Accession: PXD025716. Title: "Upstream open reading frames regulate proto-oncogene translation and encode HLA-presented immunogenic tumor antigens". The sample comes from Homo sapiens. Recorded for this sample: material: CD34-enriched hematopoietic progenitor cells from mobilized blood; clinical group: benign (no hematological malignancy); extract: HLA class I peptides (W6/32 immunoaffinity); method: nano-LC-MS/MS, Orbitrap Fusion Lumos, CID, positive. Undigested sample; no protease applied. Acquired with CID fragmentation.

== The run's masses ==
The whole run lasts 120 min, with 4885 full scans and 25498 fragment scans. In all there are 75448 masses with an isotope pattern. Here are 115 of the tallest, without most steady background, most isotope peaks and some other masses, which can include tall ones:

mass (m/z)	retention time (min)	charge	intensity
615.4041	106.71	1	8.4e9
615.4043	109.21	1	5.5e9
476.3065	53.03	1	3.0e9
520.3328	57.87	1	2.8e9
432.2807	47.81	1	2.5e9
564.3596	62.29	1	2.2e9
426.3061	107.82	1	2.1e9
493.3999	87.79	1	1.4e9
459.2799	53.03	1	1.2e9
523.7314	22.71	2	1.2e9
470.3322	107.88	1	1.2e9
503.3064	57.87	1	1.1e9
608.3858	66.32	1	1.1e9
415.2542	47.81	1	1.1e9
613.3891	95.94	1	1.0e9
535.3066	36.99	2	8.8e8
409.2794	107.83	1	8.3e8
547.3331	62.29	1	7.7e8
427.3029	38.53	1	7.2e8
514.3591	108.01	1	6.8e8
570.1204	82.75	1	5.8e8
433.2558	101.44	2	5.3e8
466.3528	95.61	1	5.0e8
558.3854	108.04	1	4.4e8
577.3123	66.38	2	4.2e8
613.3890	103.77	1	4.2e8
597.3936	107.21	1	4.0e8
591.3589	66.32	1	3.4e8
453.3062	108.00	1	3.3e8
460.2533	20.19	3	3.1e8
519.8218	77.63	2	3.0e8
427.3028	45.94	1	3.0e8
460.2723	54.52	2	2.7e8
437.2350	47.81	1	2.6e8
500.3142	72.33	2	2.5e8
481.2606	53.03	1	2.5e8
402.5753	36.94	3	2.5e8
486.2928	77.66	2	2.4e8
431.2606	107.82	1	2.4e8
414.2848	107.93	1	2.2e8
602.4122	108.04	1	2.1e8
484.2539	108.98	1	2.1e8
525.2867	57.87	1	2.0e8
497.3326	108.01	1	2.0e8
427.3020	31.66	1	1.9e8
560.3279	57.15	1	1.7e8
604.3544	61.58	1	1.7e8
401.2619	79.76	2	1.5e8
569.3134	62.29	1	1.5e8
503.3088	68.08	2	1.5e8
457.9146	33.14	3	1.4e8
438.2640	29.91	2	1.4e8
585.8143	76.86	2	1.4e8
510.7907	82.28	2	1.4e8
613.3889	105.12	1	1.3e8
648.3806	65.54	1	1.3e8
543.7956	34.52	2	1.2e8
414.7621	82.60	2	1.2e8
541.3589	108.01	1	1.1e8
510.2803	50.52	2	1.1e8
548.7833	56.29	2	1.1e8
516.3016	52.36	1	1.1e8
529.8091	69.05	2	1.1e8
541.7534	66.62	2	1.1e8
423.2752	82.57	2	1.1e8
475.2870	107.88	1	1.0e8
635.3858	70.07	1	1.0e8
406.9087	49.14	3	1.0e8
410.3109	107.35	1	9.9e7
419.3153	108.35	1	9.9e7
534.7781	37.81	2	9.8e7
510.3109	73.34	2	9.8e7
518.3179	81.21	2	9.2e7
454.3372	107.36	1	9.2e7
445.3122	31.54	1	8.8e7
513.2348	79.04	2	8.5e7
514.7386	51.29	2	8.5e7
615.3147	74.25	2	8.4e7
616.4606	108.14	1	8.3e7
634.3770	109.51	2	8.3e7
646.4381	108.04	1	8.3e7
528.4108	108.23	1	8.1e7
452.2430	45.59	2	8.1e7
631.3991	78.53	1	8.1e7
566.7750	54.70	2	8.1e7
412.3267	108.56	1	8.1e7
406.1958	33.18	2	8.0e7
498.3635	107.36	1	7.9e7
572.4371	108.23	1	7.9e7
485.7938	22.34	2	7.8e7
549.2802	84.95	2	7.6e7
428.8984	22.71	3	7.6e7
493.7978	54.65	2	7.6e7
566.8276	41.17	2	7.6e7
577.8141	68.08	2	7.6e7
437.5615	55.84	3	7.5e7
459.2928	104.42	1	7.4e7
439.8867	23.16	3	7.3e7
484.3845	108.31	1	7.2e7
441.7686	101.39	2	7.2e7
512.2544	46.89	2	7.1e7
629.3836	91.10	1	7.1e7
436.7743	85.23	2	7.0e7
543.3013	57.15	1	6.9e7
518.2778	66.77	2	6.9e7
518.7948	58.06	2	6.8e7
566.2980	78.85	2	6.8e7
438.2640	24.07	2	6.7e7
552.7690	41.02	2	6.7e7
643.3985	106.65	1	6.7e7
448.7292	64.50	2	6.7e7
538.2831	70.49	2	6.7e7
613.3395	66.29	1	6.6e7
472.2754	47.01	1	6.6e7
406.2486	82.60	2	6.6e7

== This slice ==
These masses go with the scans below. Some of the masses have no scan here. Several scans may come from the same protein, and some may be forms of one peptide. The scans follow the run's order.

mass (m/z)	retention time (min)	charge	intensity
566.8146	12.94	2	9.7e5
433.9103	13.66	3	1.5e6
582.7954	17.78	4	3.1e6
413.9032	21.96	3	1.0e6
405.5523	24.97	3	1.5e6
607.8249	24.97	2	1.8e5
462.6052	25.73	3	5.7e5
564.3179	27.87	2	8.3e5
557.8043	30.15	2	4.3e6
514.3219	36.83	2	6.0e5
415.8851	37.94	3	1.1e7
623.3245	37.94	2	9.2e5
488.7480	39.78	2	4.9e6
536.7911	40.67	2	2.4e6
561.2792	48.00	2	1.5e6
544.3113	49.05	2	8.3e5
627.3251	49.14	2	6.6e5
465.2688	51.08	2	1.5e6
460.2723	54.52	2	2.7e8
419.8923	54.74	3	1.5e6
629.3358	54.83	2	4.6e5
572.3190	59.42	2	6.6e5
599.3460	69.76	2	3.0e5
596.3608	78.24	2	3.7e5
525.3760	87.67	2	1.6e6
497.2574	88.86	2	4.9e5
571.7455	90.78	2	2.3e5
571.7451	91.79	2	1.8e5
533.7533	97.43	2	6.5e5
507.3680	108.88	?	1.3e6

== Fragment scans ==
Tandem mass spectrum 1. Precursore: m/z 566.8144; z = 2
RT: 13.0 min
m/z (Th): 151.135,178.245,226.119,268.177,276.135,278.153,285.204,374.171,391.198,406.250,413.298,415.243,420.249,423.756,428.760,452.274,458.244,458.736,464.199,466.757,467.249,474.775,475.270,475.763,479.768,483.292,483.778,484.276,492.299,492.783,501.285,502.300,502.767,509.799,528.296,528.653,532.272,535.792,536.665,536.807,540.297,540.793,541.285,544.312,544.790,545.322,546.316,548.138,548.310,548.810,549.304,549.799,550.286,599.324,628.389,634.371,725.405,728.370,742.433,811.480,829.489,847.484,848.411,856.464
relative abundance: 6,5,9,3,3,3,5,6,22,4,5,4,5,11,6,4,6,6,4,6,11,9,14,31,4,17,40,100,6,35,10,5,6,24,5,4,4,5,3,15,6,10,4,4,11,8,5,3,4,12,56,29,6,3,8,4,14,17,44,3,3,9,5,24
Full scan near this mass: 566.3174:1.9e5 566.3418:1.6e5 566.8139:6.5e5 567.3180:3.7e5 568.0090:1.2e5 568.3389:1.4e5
Ion assignments:
391.198 → y3
502.767 → y8^2
285.204 → b2
413.298 → b3
628.389 → b5
742.433 → b6
420.249 → b7^2
484.276 → b8^2
276.135 → y2-H2O
374.171 → y3-NH3
268.177 → b2-NH3
725.405 → b6-NH3
475.270 → b8-H2O^2
475.763 → b8-NH3^2
Candidate sequences:
  KRKTNNPQF: 99%
Likely also present: SRQNIEKKM/2 at m/z 567.31, with y2 278.153, y3 406.250, b5 599.324, b6 728.370, b7 856.464

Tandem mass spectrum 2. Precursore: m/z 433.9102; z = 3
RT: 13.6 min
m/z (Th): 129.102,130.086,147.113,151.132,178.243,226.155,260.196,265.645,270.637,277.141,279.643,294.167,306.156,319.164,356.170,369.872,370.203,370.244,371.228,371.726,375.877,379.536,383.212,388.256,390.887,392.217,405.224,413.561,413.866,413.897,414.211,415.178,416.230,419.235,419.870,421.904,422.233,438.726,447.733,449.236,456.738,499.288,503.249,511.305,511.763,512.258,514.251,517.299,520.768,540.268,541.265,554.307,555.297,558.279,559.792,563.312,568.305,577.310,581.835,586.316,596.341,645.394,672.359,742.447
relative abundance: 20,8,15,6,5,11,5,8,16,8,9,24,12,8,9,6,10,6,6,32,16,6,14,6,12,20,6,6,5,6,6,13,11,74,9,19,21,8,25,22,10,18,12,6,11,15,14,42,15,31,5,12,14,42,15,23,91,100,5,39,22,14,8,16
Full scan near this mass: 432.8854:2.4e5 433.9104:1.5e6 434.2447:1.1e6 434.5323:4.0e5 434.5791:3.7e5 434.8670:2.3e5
Ion assignments:
147.113 → y1
260.196 → y2
388.256 → y3
517.299 → y4
645.394 → y5
742.447 → y6
371.726 → y6^2
581.835 → y9^2
294.167 → b2
558.279 → b4
279.643 → b4^2
392.217 → b6^2
456.738 → b7^2
520.768 → b8^2
577.310 → b9^2
129.102 → y1-H2O
130.086 → y1-NH3
370.244 → y3-H2O
371.228 → y3-NH3
499.288 → y4-H2O
277.141 → b2-NH3
540.268 → b4-H2O
270.637 → b4-H2O^2
319.164 → b5-H2O^2
383.212 → b6-H2O^2
447.733 → b7-H2O^2
511.763 → b8-H2O^2
512.258 → b8-NH3^2
568.305 → b9-H2O^2
226.155 → internal PK
596.341 → internal PKEQL
Candidate sequences:
  HRYTPKEQLK: 99%

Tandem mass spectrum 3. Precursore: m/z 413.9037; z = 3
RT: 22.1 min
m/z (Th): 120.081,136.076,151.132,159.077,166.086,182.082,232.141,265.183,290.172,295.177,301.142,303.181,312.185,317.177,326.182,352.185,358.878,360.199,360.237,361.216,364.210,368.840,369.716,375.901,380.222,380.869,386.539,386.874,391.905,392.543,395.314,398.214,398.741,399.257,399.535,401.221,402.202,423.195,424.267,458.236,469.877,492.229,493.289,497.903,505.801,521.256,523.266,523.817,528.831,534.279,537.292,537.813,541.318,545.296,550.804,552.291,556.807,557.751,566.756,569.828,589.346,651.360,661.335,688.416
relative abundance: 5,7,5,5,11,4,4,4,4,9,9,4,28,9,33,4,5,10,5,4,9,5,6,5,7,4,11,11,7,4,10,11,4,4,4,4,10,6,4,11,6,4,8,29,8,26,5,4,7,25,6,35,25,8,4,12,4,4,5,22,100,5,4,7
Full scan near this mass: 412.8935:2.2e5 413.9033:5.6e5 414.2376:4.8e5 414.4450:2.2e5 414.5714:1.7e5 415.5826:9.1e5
Ion assignments:
166.086 → y1
589.346 → y5
295.177 → y5^2
688.416 → y6
505.801 → y9^2
541.318 → y10^2
361.216 → y10^3
569.828 → y11^2
380.222 → y11^3
159.077 → b2
552.291 → b6
651.360 → b7
326.182 → b7^2
537.813 → b11^2
534.279 → b6-H2O
317.177 → b7-H2O^2
424.267 → internal VPRA
120.081 → imm(F)
Candidate sequences:
  TGAGKHVPRAVF: 99%

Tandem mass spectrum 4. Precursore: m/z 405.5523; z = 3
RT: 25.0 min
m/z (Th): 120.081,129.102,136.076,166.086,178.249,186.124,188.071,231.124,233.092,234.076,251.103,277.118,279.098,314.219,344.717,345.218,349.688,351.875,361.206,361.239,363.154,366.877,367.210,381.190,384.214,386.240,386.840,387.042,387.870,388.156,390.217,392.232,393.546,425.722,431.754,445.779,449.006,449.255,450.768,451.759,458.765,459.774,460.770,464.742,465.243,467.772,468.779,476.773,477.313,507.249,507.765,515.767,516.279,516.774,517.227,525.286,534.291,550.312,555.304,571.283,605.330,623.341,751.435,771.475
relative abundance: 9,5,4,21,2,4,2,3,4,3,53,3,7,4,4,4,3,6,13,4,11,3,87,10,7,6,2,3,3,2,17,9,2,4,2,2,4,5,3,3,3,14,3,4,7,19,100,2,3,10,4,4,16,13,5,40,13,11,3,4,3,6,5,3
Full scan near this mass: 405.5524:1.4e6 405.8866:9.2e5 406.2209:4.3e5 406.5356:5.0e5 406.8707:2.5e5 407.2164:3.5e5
Ion assignments:
166.086 → y1
623.341 → y5
751.435 → y6
468.779 → y8^2
550.312 → y9^2
367.210 → y9^3
279.098 → b2
525.286 → b9^2
277.118 → y2-H2O
605.330 → y5-H2O
431.754 → y7-NH3^2
459.774 → y8-H2O^2
451.759 → b8-H2O^2
516.279 → b9-H2O^2
516.774 → b9-NH3^2
251.103 → a2
186.124 → internal GK
314.219 → internal GKK
120.081 → imm(F)
136.076 → imm(Y)
Candidate sequences:
  DYGKKSKLEF: 99%

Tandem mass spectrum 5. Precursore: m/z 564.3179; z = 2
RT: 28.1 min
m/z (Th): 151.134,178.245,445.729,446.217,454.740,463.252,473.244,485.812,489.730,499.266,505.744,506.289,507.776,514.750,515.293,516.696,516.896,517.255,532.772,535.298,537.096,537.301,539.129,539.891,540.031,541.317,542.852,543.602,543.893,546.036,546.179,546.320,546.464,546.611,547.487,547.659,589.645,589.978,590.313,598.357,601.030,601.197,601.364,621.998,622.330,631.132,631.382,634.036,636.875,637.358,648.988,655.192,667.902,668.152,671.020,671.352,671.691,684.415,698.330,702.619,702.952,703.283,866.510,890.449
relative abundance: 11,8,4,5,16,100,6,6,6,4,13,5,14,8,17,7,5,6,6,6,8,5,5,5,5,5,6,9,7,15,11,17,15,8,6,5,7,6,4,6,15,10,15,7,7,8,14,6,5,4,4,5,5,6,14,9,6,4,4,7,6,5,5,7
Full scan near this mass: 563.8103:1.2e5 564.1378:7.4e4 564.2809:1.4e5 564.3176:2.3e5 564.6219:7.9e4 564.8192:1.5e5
Ion assignments: no ion series assigned
Candidate sequences: no reliable match

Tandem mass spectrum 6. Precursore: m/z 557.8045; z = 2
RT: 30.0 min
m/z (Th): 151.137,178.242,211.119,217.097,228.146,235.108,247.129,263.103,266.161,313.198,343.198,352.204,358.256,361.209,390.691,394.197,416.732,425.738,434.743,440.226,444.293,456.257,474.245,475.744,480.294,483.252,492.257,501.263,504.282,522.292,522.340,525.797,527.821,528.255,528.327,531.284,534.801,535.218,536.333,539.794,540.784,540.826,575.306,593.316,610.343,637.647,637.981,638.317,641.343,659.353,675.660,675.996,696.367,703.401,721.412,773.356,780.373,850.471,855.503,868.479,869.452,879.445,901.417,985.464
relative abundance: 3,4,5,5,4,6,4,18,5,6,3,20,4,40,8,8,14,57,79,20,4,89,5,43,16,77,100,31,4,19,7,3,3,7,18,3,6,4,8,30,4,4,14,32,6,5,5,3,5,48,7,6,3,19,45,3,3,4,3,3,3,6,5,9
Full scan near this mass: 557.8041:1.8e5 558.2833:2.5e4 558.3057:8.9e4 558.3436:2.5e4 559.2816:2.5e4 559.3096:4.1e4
Ion assignments:
247.129 → y2
394.197 → y3
522.292 → y4
659.353 → y5
228.146 → b2
456.257 → b4
593.316 → b5
721.412 → b6
361.209 → b6^2
868.479 → b7
434.743 → b7^2
492.257 → b8^2
504.282 → y4-H2O
641.343 → y5-H2O
869.452 → y7-H2O
211.119 → b2-NH3
575.306 → b5-H2O
703.401 → b6-H2O
352.204 → b6-H2O^2
850.471 → b7-H2O
425.738 → b7-H2O^2
483.252 → b8-H2O^2
235.108 → internal FD-CO
263.103 → internal FD
266.161 → internal HK
528.255 → internal DHKF
Candidate sequences:
  ARLDHKFDL: 99%
Likely also present: YQQPQQQPV/2 at m/z 558.28, with y3 343.198, y6 696.367, b6 773.356, b7 901.417

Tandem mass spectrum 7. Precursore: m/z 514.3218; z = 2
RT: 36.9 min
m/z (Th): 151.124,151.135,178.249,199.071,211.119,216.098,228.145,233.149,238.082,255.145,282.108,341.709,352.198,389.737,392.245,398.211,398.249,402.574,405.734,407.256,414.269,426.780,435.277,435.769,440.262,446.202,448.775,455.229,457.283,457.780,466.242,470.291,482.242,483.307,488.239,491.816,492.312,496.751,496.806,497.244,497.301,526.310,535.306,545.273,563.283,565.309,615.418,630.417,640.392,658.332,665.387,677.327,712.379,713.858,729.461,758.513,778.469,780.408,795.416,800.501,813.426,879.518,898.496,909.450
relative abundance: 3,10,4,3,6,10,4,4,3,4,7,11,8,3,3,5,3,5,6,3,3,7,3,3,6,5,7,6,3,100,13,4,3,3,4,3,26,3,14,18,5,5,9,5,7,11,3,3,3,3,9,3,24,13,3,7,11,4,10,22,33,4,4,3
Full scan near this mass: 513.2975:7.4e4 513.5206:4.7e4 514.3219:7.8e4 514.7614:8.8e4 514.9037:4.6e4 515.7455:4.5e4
Ion assignments:
233.149 → y2
615.418 → y5
729.461 → y6
800.501 → y7
228.145 → b2
526.310 → b5
341.709 → b6^2
398.249 → b7^2
448.775 → b8^2
470.291 → y8-NH3^2
211.119 → b2-NH3
255.145 → b5-NH3^2
665.387 → b6-NH3
778.469 → b7-NH3
389.737 → b7-NH3^2
879.518 → b8-NH3
440.262 → b8-NH3^2
Candidate sequences:
  ARANLRLTL: 99%
Likely also present: SQTFVNPHV/2 at m/z 514.76, with b2 216.098, y3 352.198, y4 466.242, b5 563.283, y5 565.309, b6 677.327, y6 712.379, y7 813.426

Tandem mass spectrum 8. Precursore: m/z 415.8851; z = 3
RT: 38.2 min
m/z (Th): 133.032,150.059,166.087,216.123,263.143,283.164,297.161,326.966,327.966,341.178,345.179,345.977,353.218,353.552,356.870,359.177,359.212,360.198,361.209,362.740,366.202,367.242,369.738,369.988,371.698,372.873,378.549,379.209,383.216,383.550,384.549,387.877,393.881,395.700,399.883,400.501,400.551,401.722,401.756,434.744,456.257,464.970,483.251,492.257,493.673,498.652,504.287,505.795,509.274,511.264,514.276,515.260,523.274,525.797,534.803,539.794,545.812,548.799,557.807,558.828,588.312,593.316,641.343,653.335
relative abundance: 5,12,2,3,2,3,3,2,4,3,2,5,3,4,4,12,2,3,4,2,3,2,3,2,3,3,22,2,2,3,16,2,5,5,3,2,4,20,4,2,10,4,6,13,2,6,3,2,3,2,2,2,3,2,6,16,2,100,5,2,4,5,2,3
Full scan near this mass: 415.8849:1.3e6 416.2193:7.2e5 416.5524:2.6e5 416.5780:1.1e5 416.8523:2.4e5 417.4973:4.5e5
Relative to scan 6, this peptide measures about 131.04 Da heavier. Recurring here: scan 6's b4, b5, b6^2, b7^2 and b8^2. Moved by the same mass: scan 6's y4 to 653.335 (y5 here).
Ion assignments:
150.059 → y1
263.143 → y2
653.335 → y5
395.700 → y6^2
456.257 → b4
593.316 → b5
297.161 → b5^2
361.209 → b6^2
434.744 → b7^2
492.257 → b8^2
548.799 → b9^2
483.251 → b8-H2O^2
539.794 → b9-H2O^2
Candidate sequences:
  ARLDHKFDLM: 99%

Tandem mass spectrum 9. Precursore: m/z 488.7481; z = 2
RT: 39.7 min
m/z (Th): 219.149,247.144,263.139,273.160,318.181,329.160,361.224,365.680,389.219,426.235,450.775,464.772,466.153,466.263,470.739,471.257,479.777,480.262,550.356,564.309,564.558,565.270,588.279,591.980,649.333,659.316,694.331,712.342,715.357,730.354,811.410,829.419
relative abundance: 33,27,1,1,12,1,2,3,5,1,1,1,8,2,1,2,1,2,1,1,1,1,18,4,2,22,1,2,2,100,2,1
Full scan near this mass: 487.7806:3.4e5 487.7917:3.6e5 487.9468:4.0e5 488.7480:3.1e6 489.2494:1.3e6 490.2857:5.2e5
Ion assignments:
588.279 → y5
659.316 → y6
730.354 → y7
365.680 → y7^2
829.419 → y8
247.144 → b2
318.181 → b3
389.219 → b4
811.410 → b8
712.342 → y7-H2O
219.149 → a2
361.224 → a4
Candidate sequences:
  FVAAPHSTF: 99%

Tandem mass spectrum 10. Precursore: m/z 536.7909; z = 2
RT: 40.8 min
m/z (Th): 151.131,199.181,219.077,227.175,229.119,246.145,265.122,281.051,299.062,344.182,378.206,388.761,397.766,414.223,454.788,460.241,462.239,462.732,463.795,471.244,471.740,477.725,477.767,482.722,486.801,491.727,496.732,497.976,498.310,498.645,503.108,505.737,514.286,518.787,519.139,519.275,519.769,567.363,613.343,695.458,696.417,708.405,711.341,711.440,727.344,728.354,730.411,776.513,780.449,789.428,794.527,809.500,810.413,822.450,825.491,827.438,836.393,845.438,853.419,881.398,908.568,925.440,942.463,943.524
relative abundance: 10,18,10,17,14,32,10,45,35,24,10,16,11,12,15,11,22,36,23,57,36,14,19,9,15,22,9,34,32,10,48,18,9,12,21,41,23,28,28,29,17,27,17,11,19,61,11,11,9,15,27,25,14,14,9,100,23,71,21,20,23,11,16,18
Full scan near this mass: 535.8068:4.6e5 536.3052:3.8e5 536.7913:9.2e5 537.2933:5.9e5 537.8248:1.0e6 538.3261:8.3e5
Ion assignments:
246.145 → y2
460.241 → y4
613.343 → b5
827.438 → b7
414.223 → b7^2
471.244 → b8^2
229.119 → y2-NH3
711.341 → b6-NH3
810.413 → b7-NH3
462.239 → b8-H2O^2
462.732 → b8-NH3^2
Candidate sequences:
  QRTNLDVNL: 99%

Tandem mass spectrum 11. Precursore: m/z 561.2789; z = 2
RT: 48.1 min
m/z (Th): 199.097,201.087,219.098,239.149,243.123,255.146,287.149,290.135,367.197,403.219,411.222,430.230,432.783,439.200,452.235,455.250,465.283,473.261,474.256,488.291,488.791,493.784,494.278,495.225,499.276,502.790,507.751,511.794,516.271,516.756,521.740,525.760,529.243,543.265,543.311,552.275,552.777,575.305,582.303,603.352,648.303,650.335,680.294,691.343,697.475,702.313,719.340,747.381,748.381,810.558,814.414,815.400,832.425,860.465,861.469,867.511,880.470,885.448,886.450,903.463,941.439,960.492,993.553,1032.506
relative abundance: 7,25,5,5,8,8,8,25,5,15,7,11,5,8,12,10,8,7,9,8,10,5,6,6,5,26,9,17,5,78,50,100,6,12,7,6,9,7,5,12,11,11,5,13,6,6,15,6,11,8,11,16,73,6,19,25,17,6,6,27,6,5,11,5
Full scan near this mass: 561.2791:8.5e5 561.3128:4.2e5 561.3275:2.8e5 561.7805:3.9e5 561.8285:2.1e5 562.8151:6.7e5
Ion assignments:
219.098 → y2
290.135 → y3
403.219 → y4
474.256 → y5
575.305 → y6
525.760 → y10^2
648.303 → b6
719.340 → b7
832.425 → b8
903.463 → b9
452.235 → b9^2
1032.506 → b10
516.756 → b10^2
201.087 → y2-H2O
529.243 → b5-H2O
702.313 → b7-NH3
814.414 → b8-H2O
815.400 → b8-NH3
885.448 → b9-H2O
507.751 → b10-H2O^2
691.343 → a7
552.275 → precursor-H2O^2
886.450 → b9-H2O+i
Candidate sequences:
  AKEAM(ox)TAIAEA: 65%
  MLSNTTAIAEA: 25%
The evidence is split between these peptides.

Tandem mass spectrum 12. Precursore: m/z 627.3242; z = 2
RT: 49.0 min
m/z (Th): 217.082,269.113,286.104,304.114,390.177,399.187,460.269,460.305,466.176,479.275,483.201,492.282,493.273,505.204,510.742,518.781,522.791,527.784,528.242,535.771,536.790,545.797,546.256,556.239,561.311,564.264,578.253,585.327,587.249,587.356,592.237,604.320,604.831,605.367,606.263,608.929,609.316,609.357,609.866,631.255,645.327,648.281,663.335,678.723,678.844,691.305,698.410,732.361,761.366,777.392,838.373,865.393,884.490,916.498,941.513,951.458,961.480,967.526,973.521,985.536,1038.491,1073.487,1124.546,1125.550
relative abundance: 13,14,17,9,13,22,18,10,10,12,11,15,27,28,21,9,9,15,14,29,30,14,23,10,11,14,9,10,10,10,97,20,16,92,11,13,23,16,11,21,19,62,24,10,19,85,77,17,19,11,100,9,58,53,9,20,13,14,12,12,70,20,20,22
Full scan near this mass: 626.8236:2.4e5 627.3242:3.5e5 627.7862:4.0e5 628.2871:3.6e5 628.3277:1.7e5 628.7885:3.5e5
Ion assignments:
269.113 → y2
556.239 → y4
1125.550 → y8
585.327 → b4
698.410 → b5
884.490 → b6
985.536 → b7
493.273 → b7^2
536.790 → b8^2
967.526 → b7-H2O
527.784 → b8-H2O^2
Candidate sequences:
  KRNWIWTSY: 99%

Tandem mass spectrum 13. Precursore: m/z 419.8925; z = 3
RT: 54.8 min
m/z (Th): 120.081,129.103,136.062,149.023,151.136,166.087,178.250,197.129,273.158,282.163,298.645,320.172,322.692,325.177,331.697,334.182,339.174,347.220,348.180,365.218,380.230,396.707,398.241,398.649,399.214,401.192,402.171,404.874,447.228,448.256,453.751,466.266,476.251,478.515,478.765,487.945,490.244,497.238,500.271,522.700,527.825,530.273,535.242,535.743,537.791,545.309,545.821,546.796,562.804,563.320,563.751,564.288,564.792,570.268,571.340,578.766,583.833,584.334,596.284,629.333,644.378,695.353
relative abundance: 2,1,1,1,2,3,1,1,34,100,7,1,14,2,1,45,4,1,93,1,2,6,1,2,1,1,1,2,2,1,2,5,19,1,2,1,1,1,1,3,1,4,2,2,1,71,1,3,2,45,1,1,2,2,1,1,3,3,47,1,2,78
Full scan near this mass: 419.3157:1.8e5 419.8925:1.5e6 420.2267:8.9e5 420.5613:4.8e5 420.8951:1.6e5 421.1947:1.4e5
Ion assignments:
166.087 → y1
365.218 → y3
466.266 → y4
563.320 → y5
282.163 → y5^2
331.697 → y6^2
320.172 → b2
596.284 → b4
298.645 → b4^2
695.353 → b5
348.180 → b5^2
396.707 → b6^2
447.228 → b7^2
546.796 → b9^2
448.256 → y4-H2O
545.309 → y5-H2O
273.158 → y5-H2O^2
644.378 → y6-H2O
322.692 → y6-H2O^2
339.174 → b5-H2O^2
537.791 → b9-H2O^2
629.333 → precursor^2
197.129 → internal VP
398.241 → internal PTAK
120.081 → imm(F)
Candidate sequences:
  YRFEVPTAKF: 99%

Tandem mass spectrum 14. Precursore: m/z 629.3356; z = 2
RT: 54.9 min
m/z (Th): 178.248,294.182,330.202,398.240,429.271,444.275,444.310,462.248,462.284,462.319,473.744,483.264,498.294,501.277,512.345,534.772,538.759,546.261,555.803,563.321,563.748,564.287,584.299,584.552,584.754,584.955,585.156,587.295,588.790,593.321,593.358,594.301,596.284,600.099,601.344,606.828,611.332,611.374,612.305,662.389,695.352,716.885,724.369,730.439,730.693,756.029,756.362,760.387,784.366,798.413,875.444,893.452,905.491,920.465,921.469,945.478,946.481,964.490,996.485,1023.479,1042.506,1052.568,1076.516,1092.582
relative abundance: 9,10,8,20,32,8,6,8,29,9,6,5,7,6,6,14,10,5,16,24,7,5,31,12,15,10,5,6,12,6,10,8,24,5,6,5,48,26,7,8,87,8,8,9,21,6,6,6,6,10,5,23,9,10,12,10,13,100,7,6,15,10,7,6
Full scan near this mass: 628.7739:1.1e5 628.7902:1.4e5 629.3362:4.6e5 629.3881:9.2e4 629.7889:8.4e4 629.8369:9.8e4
The same neutral mass as scan 13, in a different charge state and at about the same time. The peaks in common include that scan's b4, b5 and y5.
Ion assignments:
294.182 → y2
563.321 → y5
662.389 → y6
596.284 → b4
695.352 → b5
893.452 → b7
964.490 → b8
1092.582 → b9
921.469 → y8-NH3
875.444 → b7-H2O
946.481 → b8-H2O
473.744 → b8-H2O^2
398.240 → internal PTAK
Candidate sequences:
  YRFEVPTAKF: 99%

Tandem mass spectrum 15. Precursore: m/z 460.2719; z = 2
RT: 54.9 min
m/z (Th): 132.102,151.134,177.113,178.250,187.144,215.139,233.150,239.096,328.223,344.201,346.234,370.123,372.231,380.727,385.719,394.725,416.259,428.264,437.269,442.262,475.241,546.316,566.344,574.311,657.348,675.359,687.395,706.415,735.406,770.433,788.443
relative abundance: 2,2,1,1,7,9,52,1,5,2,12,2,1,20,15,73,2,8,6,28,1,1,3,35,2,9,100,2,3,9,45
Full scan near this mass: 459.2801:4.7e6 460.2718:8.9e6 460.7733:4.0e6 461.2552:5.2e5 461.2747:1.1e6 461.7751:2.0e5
Ion assignments:
132.102 → y1
233.150 → y2
346.234 → y3
706.415 → y7
475.241 → b5
574.311 → b6
687.395 → b7
344.201 → b7^2
788.443 → b8
394.725 → b8^2
215.139 → y2-H2O
328.223 → y3-H2O
770.433 → b8-H2O
385.719 → b8-H2O^2
546.316 → a6
Candidate sequences:
  GRFGGVITI: 99%

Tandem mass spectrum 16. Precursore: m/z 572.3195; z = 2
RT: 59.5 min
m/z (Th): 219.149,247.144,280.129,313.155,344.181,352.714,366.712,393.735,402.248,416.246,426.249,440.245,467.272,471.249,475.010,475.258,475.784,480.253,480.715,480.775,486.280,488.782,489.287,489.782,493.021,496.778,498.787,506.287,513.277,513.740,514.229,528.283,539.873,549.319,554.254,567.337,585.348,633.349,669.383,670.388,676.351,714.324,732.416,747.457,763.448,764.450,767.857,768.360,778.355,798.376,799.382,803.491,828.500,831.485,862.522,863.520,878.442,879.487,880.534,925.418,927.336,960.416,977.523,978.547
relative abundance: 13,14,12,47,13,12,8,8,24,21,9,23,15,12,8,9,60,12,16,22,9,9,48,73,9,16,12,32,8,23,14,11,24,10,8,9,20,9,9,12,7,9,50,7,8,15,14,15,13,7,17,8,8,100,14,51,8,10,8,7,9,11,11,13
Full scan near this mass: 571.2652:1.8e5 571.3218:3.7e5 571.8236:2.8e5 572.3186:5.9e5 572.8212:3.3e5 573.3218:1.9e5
Ion assignments:
313.155 → y2
393.735 → y6^2
486.280 → b4
585.348 → b5
732.416 → b6
366.712 → b6^2
831.485 → b7
416.246 → b7^2
978.547 → b8
489.782 → b8^2
567.337 → b5-H2O
480.775 → b8-H2O^2
803.491 → a7
Candidate sequences:
  SRNKVFVFF: 99%

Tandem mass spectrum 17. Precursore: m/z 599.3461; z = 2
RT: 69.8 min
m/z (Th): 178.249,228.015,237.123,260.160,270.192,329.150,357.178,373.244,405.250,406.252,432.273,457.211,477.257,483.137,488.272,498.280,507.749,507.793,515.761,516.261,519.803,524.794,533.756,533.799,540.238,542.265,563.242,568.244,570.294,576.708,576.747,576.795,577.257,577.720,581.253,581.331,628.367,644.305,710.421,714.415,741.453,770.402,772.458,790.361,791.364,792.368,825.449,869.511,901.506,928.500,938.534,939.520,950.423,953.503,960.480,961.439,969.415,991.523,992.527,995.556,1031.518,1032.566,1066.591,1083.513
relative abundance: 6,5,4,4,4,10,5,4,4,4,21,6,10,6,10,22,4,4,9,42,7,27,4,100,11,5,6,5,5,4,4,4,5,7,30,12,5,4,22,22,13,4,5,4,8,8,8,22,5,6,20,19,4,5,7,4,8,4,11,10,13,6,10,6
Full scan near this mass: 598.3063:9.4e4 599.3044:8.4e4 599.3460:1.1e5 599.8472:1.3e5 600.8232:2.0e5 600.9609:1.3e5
Ion assignments:
260.160 → y3
373.244 → y4
488.272 → y5
928.500 → y9
270.192 → b2
710.421 → b6
825.449 → b7
938.534 → b8
995.556 → b9
498.280 → b9^2
1066.591 → b10
533.799 → b10^2
524.794 → b10-H2O^2
357.178 → internal DLGA
Candidate sequences:
  RLPETIDLGAL: 99%

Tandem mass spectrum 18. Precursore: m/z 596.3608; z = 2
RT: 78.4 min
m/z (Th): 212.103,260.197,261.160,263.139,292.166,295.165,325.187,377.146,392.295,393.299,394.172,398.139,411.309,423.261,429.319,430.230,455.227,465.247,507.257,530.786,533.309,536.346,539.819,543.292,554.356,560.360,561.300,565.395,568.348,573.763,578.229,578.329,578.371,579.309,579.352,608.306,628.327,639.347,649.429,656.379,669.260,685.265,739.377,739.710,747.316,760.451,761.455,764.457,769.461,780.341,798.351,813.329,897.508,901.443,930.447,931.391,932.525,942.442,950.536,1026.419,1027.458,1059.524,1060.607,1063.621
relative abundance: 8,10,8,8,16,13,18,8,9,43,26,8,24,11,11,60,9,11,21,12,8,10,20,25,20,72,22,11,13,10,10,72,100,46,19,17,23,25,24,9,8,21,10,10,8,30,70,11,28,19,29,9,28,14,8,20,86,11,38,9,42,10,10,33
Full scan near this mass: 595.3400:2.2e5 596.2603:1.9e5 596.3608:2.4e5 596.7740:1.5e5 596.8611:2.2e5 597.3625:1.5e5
Ion assignments:
260.197 → y2
423.261 → y3
536.346 → y4
649.429 → y5
764.457 → y6
950.536 → y7
1063.621 → y8
543.292 → b4
656.379 → b5
769.461 → b6
932.525 → b7
639.347 → b5-NH3
Candidate sequences:
  KLWDLLYKL: 99%

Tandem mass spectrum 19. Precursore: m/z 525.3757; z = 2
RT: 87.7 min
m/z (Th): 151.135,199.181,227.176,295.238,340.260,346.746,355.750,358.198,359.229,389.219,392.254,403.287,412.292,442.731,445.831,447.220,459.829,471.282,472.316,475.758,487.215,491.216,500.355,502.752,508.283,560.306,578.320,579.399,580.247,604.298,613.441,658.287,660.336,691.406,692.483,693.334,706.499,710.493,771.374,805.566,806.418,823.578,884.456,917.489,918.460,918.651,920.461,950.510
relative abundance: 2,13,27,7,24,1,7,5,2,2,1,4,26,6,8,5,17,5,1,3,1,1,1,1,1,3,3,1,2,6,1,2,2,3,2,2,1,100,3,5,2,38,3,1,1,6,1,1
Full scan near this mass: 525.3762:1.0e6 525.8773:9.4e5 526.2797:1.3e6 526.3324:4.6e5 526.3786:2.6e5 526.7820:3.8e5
Ion assignments:
500.355 → y4
613.441 → y5
710.493 → y6
355.750 → y6^2
823.578 → y7
412.292 → y7^2
227.176 → b2
340.260 → b3
706.499 → b6
805.566 → b7
403.287 → b7^2
918.651 → b8
459.829 → b8^2
199.181 → a2
579.399 → internal PIRVL
Candidate sequences:
  ILLPIRVLL: 99%
Likely also present: SLMM(ox)TIINL/2 at m/z 526.28, with y3 359.229, y4 472.316, b5 580.247, b6 693.334, b7 806.418, b8 920.461

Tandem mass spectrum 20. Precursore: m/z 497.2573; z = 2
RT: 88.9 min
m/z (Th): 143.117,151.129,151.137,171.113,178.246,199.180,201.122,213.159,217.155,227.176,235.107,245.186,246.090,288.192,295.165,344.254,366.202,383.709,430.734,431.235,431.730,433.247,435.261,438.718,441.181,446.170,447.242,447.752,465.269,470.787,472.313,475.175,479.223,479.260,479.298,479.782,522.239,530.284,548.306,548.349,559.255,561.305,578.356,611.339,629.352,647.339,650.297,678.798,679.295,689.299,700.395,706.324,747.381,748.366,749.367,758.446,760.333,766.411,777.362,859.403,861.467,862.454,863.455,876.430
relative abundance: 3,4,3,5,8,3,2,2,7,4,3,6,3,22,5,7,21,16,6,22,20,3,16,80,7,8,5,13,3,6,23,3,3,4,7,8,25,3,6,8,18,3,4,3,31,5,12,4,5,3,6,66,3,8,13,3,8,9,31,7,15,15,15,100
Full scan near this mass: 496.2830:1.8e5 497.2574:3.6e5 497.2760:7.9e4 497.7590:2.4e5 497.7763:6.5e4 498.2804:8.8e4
Ion assignments:
217.155 → y2
288.192 → y3
435.261 → y4
548.349 → y5
246.090 → b2
446.170 → b4
559.255 → b5
706.324 → b6
777.362 → b7
876.430 → b8
689.299 → b6-NH3
760.333 → b7-NH3
859.403 → b8-NH3
749.367 → a7
Candidate sequences:
  NMAELFAVV: 99%

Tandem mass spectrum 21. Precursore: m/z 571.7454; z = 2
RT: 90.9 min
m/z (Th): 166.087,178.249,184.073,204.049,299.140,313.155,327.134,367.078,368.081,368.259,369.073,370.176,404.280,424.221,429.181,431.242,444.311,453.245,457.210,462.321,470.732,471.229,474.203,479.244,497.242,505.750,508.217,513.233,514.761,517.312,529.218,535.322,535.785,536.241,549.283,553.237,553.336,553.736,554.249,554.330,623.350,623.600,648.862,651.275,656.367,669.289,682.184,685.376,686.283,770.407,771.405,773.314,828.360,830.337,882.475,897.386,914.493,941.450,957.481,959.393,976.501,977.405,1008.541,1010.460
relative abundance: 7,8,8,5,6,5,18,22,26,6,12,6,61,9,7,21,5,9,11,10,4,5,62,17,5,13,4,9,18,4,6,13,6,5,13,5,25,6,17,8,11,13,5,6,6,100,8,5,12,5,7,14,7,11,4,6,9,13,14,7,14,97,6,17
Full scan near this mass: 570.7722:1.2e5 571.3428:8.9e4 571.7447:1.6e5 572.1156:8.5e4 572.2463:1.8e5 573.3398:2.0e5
Ion assignments:
166.087 → y1
313.155 → y2
370.176 → y3
457.210 → y4
669.289 → y6
327.134 → b2
474.203 → b3
686.283 → b5
773.314 → b6
830.337 → b7
977.405 → b8
651.275 → y6-H2O
959.393 → b8-H2O
299.140 → a2
Candidate sequences:
  YYFPDSGFF: 99%

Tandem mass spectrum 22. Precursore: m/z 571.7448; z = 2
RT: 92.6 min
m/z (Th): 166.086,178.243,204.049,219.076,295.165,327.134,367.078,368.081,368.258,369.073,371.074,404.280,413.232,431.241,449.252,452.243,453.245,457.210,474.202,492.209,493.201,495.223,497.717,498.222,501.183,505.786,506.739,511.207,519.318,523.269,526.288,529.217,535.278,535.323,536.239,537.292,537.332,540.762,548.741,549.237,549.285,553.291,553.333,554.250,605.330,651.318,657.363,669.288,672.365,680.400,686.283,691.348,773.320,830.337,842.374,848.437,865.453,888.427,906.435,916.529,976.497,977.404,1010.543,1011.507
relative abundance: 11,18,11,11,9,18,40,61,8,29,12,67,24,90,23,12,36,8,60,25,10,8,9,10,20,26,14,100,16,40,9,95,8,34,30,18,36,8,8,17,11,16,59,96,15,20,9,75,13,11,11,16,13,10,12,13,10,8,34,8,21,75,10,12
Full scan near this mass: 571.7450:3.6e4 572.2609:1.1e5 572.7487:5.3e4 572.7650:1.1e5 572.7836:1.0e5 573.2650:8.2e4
Same precursor as scan 21, but 2 min later. Shared peaks include scan 21's b3, b5, b6, b7, b8, y1, y4 and y6.
Ion assignments:
166.086 → y1
457.210 → y4
669.288 → y6
327.134 → b2
474.202 → b3
686.283 → b5
773.320 → b6
830.337 → b7
977.404 → b8
Candidate sequences:
  YYFPDSGFF: 99%

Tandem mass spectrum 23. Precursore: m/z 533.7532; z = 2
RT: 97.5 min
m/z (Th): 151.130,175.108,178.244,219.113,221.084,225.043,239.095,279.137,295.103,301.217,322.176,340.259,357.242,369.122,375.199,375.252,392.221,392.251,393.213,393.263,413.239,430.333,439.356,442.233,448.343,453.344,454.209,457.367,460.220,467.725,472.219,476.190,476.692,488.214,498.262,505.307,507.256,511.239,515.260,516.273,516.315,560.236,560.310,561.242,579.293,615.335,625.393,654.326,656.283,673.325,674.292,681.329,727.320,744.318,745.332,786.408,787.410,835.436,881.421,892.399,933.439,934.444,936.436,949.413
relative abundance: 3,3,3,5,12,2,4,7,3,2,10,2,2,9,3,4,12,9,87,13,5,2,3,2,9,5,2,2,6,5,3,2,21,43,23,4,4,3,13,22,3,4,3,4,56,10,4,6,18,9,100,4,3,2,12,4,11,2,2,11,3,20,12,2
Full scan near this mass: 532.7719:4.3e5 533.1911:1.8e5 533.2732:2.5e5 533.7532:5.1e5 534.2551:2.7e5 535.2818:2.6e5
Ion assignments:
175.108 → y2
322.176 → y3
393.213 → y4
579.293 → y5
488.214 → b4
674.292 → b5
745.332 → b6
892.399 → b7
949.413 → b8
656.283 → b5-H2O
727.320 → b6-H2O
460.220 → a4
219.113 → internal AF
Candidate sequences:
  SVDWWAFGV: 99%
Likely also present: ALMDEILM(ox)L/2 at m/z 532.77, with y2 279.137, y3 392.221, y4 505.307, b5 560.236, b6 673.325, b7 786.408, b8 933.439

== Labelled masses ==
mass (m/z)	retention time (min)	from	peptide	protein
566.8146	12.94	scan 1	KRKTNNPQF	RASA3
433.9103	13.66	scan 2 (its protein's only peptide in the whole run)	HRYTPKEQLK	MTHFD2L (or a close relative) (rests on one peptide)
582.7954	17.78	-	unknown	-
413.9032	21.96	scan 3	TGAGKHVPRAVF	TUBA1A (or a close relative)
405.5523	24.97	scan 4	DYGKKSKLEF	TUBA1A (or a close relative)
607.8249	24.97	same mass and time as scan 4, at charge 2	DYGKKSKLEF	TUBA1A (or a close relative)
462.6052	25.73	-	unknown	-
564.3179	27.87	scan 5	unknown	-
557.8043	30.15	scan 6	ARLDHKFDL	TUBA1A (or a close relative)
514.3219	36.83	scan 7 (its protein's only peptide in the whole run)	ARANLRLTL	WDR62 (rests on one peptide)
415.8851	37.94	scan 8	ARLDHKFDLM	TUBA1A (or a close relative)
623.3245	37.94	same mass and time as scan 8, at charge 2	ARLDHKFDLM	TUBA1A (or a close relative)
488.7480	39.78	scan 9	FVAAPHSTF	LPCAT2
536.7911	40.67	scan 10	QRTNLDVNL	UBR5
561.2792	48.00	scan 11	AKEAM(ox)TAIAEA (uncertain)	-
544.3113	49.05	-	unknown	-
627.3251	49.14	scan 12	KRNWIWTSY	GTF3C1
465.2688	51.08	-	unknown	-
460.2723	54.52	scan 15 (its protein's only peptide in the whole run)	GRFGGVITI	AQP9 (rests on one peptide)
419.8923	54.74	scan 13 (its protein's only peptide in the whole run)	YRFEVPTAKF	COMMD5 (rests on one peptide)
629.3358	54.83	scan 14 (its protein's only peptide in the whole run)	YRFEVPTAKF	COMMD5 (rests on one peptide)
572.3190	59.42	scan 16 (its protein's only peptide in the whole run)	SRNKVFVFF	CHEK2 (rests on one peptide)
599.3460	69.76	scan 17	RLPETIDLGAL	PLEK
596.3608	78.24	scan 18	KLWDLLYKL	PCNX3
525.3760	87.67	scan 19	ILLPIRVLL	LPCAT2
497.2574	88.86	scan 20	NMAELFAVV	VPS28
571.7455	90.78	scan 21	YYFPDSGFF	PLEK
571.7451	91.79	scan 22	YYFPDSGFF	PLEK
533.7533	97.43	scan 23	SVDWWAFGV	PRKCB
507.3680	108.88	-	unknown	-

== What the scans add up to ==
- Scans 3, 4, 6 and 8: 4 peptides of Tubulin alpha-1A chain (TUBA1A, Q71U36). These scans cover residues 56-67, 160-169 and 389-398 of its 451 residues. Each could also come from a close relative.
- Scans 9 and 19: 2 peptides of Lysophosphatidylcholine acyltransferase 2 (LPCAT2, Q7L5N7). These scans cover residues 64-72 and 141-149 of its 544 residues.
- Scans 17, 21 and 22: 2 peptides of Pleckstrin (PLEK, P08567). These scans cover residues 119-129 and 217-225 of its 350 residues.